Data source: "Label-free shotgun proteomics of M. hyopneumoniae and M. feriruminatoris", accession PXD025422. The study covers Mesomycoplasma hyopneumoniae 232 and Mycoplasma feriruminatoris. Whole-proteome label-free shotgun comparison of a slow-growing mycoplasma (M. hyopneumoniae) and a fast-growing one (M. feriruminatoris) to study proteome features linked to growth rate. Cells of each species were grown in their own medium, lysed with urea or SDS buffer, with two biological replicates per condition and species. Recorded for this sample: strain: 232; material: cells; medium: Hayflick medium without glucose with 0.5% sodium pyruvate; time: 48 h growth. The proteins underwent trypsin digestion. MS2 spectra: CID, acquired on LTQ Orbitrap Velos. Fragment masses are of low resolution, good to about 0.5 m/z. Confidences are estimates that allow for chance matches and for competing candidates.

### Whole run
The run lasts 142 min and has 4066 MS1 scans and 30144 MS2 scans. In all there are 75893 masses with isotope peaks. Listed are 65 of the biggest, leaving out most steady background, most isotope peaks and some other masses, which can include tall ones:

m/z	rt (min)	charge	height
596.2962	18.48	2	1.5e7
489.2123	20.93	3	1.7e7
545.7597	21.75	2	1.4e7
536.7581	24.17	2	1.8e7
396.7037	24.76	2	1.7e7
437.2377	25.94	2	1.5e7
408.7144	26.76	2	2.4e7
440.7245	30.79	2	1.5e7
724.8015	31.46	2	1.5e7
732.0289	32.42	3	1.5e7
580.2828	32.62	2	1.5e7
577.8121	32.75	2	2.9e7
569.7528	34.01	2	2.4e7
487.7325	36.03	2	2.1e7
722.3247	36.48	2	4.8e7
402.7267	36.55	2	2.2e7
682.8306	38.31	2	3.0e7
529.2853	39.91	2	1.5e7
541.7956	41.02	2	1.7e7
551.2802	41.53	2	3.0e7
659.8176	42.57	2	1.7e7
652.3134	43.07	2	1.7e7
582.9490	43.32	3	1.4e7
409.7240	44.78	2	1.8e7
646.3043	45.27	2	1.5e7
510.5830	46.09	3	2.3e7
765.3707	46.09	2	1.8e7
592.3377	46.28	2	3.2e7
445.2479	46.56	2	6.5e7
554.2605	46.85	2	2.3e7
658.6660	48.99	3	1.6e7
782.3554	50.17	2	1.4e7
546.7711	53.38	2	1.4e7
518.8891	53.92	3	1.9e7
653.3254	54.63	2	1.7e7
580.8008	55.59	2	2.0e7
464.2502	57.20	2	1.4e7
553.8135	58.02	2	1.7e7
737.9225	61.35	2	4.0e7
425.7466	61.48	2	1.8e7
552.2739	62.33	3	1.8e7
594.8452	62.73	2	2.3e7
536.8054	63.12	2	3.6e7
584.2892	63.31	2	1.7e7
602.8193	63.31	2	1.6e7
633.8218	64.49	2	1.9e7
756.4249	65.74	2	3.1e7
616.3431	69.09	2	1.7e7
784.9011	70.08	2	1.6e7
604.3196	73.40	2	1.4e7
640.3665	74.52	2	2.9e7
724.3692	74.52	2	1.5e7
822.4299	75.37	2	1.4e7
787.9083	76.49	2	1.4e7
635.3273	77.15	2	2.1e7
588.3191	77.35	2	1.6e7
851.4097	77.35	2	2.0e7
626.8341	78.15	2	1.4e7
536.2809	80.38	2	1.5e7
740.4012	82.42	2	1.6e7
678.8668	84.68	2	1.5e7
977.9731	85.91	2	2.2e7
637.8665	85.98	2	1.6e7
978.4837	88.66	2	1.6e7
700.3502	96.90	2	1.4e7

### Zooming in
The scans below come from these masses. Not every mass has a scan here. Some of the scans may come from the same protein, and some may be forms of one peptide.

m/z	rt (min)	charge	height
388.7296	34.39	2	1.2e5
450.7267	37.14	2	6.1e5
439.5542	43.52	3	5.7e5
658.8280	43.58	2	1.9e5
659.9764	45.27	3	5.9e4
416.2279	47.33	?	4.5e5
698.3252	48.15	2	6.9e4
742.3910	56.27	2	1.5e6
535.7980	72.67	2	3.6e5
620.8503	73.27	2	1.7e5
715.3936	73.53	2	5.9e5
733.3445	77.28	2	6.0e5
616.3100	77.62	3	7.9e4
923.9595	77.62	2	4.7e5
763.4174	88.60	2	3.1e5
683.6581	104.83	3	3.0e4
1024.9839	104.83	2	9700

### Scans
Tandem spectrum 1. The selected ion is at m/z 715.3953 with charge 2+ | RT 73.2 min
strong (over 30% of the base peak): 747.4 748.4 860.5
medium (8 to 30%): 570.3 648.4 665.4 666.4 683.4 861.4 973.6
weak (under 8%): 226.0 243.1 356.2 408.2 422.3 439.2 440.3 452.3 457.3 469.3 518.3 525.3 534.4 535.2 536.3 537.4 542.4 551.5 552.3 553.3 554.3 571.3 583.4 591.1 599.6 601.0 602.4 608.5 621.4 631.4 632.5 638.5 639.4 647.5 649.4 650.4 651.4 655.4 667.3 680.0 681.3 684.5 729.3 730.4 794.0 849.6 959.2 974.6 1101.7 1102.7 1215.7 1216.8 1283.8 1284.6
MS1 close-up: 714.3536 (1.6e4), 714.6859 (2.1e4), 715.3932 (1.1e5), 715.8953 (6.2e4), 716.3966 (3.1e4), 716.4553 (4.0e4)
Rank 1: TLNQLLPNQFNK, confident, 99%
Protein: Cytidine deaminase (cdd, Q601H7, Mesomycoplasma hyopneumoniae)
Labelled peaks:
y3	408.2
y4	536.3
y5	650.4
y6	747.4
y7	860.5
y8	973.6
y9	1101.7
y10	1215.7
y10++	608.5
b4	457.3
b5	570.3
b6	683.4
y2-H2O	243.1
y4-H2O	518.3
y6-H2O	729.3
y6-NH3	730.4
b4-H2O	439.2
b5-H2O	552.3
b6-H2O	665.4
a5	542.4
y4 M+1	537.4
b5 M+1	571.3
y5 M+1	651.4
b6 M+1	684.5
y6 M+1	748.4
y7 M+1	861.4
y8 M+1	974.6
y9 M+1	1102.7

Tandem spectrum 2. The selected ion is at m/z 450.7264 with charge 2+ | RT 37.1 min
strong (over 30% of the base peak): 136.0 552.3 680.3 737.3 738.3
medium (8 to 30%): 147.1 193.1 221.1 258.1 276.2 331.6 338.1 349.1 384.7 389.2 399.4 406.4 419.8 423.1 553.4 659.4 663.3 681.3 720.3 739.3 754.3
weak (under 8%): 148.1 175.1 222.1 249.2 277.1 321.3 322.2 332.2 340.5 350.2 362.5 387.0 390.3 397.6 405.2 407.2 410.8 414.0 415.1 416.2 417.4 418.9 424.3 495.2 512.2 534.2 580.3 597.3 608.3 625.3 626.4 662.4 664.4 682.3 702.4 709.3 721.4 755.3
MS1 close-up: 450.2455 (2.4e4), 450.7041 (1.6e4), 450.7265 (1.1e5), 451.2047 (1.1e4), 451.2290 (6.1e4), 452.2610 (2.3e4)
Rank 1: YGQYLEK, confident, 99%
Protein: 5'-nucleotidase (ushA, Q5ZZQ6, Mesomycoplasma hyopneumoniae)
Labelled peaks:
y1	147.1
y2	276.2
y3	389.2
y4	552.3
y5	680.3
y6	737.3
b2	221.1
b3	349.1
b4	512.2
b5	625.3
b6	754.3
y2-H2O	258.1
y4-H2O	534.2
y5-H2O	662.4
y5-NH3	663.3
y6-NH3	720.3
b4-NH3	495.2
b5-NH3	608.3
a2	193.1
a5	597.3
b3 M+1	350.2
y3 M+1	390.3
y4 M+1	553.4
y5-NH3 M+1	664.4
y5 M+1	681.3
y6-NH3 M+1	721.4
y6 M+1	738.3

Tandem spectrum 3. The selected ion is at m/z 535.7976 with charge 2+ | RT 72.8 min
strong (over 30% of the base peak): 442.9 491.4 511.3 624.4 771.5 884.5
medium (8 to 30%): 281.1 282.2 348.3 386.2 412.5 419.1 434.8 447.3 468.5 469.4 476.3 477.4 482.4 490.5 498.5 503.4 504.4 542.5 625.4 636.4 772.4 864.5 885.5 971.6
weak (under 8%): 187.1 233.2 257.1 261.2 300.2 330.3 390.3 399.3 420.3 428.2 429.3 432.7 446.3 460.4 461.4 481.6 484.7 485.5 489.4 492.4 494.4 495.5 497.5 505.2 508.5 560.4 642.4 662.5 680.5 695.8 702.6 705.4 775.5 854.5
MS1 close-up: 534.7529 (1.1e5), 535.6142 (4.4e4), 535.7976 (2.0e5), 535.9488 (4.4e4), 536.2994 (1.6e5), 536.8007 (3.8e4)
Rank 1: VSIFLYNSK, confident, 99%
Protein: Cytidine deaminase (cdd, Q601H7, Mesomycoplasma hyopneumoniae)
Labelled peaks:
y3	348.3
y4	511.3
y5	624.4
y6	771.5
y6++	386.2
y7	884.5
y7++	442.9
y8	971.6
b2	187.1
b3	300.2
b4	447.3
b5	560.4
y3-H2O	330.3
y8-H2O++	477.4
b3-H2O	282.2
b4-H2O	429.3
b5-H2O	542.5
b6-H2O	705.4
y5 M+1	625.4
y6 M+1	772.4
y7 M+1	885.5

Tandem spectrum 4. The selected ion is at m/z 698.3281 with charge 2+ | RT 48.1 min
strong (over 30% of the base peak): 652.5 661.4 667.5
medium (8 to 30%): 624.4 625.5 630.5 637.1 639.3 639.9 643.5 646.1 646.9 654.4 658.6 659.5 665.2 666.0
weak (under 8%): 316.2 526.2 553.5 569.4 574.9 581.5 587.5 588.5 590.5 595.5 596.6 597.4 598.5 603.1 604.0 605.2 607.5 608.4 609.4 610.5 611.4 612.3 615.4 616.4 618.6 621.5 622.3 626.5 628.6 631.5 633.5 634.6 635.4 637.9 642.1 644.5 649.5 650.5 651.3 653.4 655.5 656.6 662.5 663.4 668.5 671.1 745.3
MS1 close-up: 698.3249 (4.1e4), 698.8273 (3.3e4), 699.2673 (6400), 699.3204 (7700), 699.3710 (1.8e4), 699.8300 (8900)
Rank 1: no reliable match

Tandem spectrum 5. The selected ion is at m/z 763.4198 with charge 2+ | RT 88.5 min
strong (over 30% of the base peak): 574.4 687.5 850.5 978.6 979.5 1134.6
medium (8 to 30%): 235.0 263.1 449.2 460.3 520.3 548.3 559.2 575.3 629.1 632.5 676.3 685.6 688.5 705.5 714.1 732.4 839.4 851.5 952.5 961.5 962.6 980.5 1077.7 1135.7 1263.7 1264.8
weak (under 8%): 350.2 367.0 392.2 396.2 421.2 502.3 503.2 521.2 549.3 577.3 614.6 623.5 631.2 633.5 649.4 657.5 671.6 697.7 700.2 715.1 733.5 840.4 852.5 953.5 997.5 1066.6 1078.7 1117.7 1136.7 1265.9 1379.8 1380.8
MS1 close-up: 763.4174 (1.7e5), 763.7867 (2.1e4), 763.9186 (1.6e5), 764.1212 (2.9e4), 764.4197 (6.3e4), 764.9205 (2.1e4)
Rank 1: VYEGVQYINSLIK, confident, 99%
Protein: 5'-nucleotidase (ushA, Q5ZZQ6, Mesomycoplasma hyopneumoniae)
Labelled peaks:
y4	460.3
y5	574.4
y6	687.5
y7	850.5
y8	978.6
y9	1077.7
y10	1134.6
y11	1263.7
y11++	632.5
y12++	714.1
b2	263.1
b3	392.2
b4	449.2
b5	548.3
b6	676.3
b7	839.4
b8	952.5
b9	1066.6
b12	1379.8
y8-NH3	961.5
y10-NH3	1117.7
y11-H2O++	623.5
a2	235.0
a4	421.2
a5	520.3
b5 M+1	549.3
y5 M+1	575.3
y6 M+1	688.5
b7 M+1	840.4
y7 M+1	851.5
b8 M+1	953.5
y8-NH3 M+1	962.6
y8 M+1	979.5
y9 M+1	1078.7
y10 M+1	1135.7
y11 M+1	1264.8
b12 M+1	1380.8

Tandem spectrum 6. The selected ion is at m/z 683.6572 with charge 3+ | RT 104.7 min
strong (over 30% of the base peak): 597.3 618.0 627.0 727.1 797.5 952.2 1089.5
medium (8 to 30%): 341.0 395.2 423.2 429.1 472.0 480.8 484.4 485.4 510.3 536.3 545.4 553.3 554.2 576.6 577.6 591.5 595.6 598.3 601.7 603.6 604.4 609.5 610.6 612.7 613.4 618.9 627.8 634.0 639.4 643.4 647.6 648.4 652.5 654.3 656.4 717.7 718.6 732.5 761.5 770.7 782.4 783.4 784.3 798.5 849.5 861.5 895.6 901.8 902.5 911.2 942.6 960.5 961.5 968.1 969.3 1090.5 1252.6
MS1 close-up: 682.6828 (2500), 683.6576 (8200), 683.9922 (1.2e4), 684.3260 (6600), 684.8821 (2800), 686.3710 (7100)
Rank 1: DLFAHTFQEYLSSDFTK, confident, 99%
Protein: 5'-nucleotidase (ushA, Q5ZZQ6, Mesomycoplasma hyopneumoniae)
Labelled peaks:
y3	395.2
y4	510.3
y5	597.3
y7	797.5
y10++	609.5
y15++	911.2
b10	1252.6
b10++	627.0
b12++	727.1
b13++	770.7
b16++	952.2
b10-H2O++	618.0
b13-H2O++	761.5
b8-H2O++ or y8-H2O++	472.0
y8++ or b8++	480.8
b9-H2O++ or y9-H2O++	536.3
y9++ or b9++	545.4
y8 or b8	960.5
y9 or b9	1089.5
y5 M+1	598.3
y7 M+1	798.5

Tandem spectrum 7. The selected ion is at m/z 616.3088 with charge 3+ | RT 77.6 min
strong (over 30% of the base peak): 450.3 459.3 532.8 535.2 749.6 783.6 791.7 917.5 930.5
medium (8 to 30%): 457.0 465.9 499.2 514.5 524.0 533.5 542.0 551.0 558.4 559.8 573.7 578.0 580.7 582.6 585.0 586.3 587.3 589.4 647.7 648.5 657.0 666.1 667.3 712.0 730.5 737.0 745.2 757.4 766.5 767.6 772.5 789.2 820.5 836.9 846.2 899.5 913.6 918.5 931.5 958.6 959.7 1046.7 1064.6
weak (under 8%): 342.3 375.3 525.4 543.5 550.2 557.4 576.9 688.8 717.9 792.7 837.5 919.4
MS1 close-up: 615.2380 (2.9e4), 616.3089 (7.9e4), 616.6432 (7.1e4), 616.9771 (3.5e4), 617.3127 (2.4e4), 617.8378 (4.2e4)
Rank 1: GVNVENAVFPATIC(cam)AER, confident, 99%
Protein: Cytidine deaminase (cdd, Q601H7, Mesomycoplasma hyopneumoniae)
Labelled peaks:
y3	375.3
y4	535.2
y5	648.5
y6	749.6
y7	820.5
y8	917.5
y8++	459.3
y9	1064.6
y9++	532.8
y10++	582.6
y14++	789.2
y15++	846.2
b5	499.2
b8	783.6
b9	930.5
b9++	465.9
b10++	514.5
b11++	550.2
b13++	657.0
b14++	737.0
b15++	772.5
b9-H2O++	457.0
a4	342.3
b16++ or y15-H2O++	836.9
y8 M+1	918.5
b9 M+1	931.5

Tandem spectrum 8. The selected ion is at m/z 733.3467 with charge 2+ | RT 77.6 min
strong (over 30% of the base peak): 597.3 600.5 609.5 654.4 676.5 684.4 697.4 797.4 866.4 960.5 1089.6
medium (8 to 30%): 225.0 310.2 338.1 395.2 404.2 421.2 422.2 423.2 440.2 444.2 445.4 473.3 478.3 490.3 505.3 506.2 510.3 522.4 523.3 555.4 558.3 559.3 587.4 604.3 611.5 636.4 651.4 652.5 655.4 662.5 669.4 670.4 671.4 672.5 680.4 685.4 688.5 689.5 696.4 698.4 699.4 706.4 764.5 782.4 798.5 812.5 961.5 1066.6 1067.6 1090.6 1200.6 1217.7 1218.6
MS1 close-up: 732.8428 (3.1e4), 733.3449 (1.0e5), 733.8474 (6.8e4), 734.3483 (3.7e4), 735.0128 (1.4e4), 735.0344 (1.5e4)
Compared with scan 6, the neutral mass is about 583.27 Da lighter. Shared peaks include that scan's y3, y4, y5, y7 and y10++. Shifted by that mass: that scan's b10 to 669.4 (b5 here).
Rank 1: TFQEYLSSDFTK, confident, 99%
Protein: 5'-nucleotidase (ushA, Q5ZZQ6, Mesomycoplasma hyopneumoniae)
Labelled peaks:
y3	395.2
y4	510.3
y5	597.3
y6	684.4
y7	797.4
y8	960.5
y9	1089.6
y10	1217.7
y10++	609.5
b4	506.2
b5	669.4
b6	782.4
y10-H2O++	600.5
b5-H2O	651.4
b6-H2O	764.5
a4	478.3
y10-NH3 or b10-H2O	1200.6
y6 M+1	685.4
y7 M+1	798.5
y8 M+1	961.5
y9 M+1	1090.6

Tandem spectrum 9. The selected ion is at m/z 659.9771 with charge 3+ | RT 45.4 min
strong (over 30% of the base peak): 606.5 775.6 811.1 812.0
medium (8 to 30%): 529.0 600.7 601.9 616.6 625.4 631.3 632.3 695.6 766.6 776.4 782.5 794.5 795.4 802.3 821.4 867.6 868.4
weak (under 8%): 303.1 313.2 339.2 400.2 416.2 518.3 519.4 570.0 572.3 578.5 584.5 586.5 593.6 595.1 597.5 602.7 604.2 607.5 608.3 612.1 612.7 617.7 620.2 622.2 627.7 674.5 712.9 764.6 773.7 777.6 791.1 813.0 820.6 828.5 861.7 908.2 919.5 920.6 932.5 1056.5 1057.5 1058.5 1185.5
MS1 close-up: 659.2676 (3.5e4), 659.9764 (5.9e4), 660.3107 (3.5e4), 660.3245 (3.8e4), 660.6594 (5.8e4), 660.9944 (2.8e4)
Rank 1: no reliable match

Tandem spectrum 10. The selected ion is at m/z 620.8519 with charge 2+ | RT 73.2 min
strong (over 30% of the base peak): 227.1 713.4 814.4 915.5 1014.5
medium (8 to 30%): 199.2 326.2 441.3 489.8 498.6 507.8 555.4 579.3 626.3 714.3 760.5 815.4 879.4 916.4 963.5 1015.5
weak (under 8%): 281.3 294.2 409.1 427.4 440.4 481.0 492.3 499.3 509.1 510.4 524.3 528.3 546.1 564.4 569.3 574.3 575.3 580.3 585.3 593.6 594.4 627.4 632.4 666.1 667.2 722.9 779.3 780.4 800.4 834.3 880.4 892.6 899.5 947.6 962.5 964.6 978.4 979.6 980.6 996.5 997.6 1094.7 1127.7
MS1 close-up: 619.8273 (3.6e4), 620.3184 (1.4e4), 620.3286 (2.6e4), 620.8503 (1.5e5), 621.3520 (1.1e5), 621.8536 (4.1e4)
Rank 1: ILVTTSGQFFK, confident, 99%
Protein: Cytidine deaminase (cdd, Q601H7, Mesomycoplasma hyopneumoniae)
Labelled peaks:
y2	294.2
y3	441.3
y4	569.3
y5	626.3
y6	713.4
y7	814.4
y8	915.5
y9	1014.5
y9++	507.8
y10	1127.7
y10++	564.4
b2	227.1
b3	326.2
b4	427.4
b5	528.3
b8	800.4
b9	947.6
y9-H2O	996.5
y10-H2O++	555.4
b5-H2O	510.4
a2	199.2
y5 M+1	627.4
y6 M+1	714.3
y7 M+1	815.4
y8 M+1	916.4
y9 M+1	1015.5

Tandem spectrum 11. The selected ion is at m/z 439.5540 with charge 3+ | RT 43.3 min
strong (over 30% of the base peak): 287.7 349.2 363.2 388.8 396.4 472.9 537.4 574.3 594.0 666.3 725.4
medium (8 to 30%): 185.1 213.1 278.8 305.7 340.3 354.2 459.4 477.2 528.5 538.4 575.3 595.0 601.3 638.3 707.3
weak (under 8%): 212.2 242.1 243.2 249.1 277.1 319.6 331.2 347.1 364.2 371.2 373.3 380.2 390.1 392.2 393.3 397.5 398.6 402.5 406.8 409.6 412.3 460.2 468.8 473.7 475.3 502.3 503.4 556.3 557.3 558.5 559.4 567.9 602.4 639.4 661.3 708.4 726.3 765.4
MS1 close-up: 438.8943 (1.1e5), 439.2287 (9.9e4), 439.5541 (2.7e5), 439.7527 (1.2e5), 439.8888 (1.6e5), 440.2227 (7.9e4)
Rank 1: EIHIYSPNTDK, confident, 99%
Protein: Cytidine deaminase (cdd, Q601H7, Mesomycoplasma hyopneumoniae)
Labelled peaks:
y3	363.2
y4	477.2
y5	574.3
y5++	287.7
y6	661.3
y6++	331.2
y10++	594.0
b3	380.2
b9++	528.5
y5-H2O++	278.8
b4-H2O	475.3
b5-H2O	638.3
y3 M+1	364.2
y5 M+1	575.3
b5-H2O M+1	639.4

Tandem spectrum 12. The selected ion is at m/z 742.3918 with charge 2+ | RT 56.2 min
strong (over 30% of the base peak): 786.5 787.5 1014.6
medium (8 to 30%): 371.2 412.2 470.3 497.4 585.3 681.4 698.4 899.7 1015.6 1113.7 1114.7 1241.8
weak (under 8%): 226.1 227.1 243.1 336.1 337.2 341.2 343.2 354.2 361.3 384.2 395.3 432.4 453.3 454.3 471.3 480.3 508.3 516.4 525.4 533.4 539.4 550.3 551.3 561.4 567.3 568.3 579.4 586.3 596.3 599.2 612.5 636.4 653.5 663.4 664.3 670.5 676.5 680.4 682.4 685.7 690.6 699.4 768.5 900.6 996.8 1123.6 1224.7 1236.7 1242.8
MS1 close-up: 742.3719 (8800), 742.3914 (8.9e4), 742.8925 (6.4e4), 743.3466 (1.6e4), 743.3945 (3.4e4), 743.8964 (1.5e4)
Rank 1: NQQVDIPQEALTK, confident, 99%
Protein: 5'-nucleotidase (ushA, Q5ZZQ6, Mesomycoplasma hyopneumoniae)
Labelled peaks:
y3	361.3
y4	432.4
y5	561.4
y7	786.5
y8	899.7
y9	1014.6
y10	1113.7
y11	1241.8
b2	243.1
b3	371.2
b4	470.3
b5	585.3
b6	698.4
b10	1123.6
b11	1236.7
y7-H2O	768.5
y11-NH3	1224.7
b2-NH3	226.1
b3-NH3	354.2
b4-NH3	453.3
b5-H2O	567.3
b5-NH3	568.3
b6-H2O	680.4
b6-NH3	681.4
b4 M+1	471.3
b5 M+1	586.3
b6-NH3 M+1	682.4
b6 M+1	699.4
y7 M+1	787.5
y8 M+1	900.6
y9 M+1	1015.6
y10 M+1	1114.7
y11 M+1	1242.8

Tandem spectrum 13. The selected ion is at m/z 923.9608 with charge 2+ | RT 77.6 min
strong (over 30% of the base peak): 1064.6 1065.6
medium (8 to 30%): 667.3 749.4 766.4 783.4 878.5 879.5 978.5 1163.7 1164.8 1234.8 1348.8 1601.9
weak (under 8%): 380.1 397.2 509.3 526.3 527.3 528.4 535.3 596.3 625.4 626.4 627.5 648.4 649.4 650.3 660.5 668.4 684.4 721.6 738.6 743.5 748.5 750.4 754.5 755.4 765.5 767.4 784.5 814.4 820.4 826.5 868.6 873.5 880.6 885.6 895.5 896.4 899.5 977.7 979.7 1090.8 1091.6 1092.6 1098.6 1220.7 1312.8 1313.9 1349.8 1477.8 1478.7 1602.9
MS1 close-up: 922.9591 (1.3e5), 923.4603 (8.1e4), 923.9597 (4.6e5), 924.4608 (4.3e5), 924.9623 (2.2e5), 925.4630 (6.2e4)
The same neutral mass as scan 7, in a different charge state and at about the same time. The peaks in common include that scan's b8, y4, y5, y6, y7 and y9.
Rank 1: GVNVENAVFPATIC(cam)AER, confident, 98%
Protein: Cytidine deaminase (cdd, Q601H7, Mesomycoplasma hyopneumoniae)
Labelled peaks:
y4	535.3
y5	648.4
y6	749.4
y7	820.4
y9	1064.6
y10	1163.7
y11	1234.8
y12	1348.8
y13	1477.8
y16++	895.5
b7	684.4
b8	783.4
b11	1098.6
b13	1312.8
y8-H2O	899.5
b6-NH3	596.3
b7-NH3	667.3
b8-H2O	765.5
b8-NH3	766.4
b7-NH3 M+1	668.4
y6 M+1	750.4
b8-NH3 M+1	767.4
b8 M+1	784.5
y9 M+1	1065.6
y10 M+1	1164.8
b13 M+1	1313.9
y12 M+1	1349.8
y13 M+1	1478.7

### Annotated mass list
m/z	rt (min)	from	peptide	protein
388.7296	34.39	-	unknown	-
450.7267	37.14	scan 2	YGQYLEK	ushA
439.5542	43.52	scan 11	EIHIYSPNTDK	cdd
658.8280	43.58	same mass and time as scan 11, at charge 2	EIHIYSPNTDK	cdd
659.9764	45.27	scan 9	unknown	-
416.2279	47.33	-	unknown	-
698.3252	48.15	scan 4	unknown	-
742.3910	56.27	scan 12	NQQVDIPQEALTK	ushA
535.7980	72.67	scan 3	VSIFLYNSK	cdd
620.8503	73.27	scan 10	ILVTTSGQFFK	cdd
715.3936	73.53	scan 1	TLNQLLPNQFNK	cdd
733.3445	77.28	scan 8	TFQEYLSSDFTK	ushA
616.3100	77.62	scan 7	GVNVENAVFPATIC(cam)AER	cdd
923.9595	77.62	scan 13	GVNVENAVFPATIC(cam)AER	cdd
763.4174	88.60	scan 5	VYEGVQYINSLIK	ushA
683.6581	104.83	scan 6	DLFAHTFQEYLSSDFTK	ushA
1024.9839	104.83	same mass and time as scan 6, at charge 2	DLFAHTFQEYLSSDFTK	ushA

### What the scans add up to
- Scans 1, 3, 7, 10, 11 and 13: 5 peptides of Cytidine deaminase (cdd, Q601H7, Mesomycoplasma hyopneumoniae). These scans cover residues 27-54, 72-82, 102-110 and 117-128 of its 131 residues.
- Scans 2, 5, 6, 8 and 12: 5 peptides of 5'-nucleotidase (ushA, Q5ZZQ6, Mesomycoplasma hyopneumoniae). These scans cover residues 652-671 and 680-709 of its 714 residues.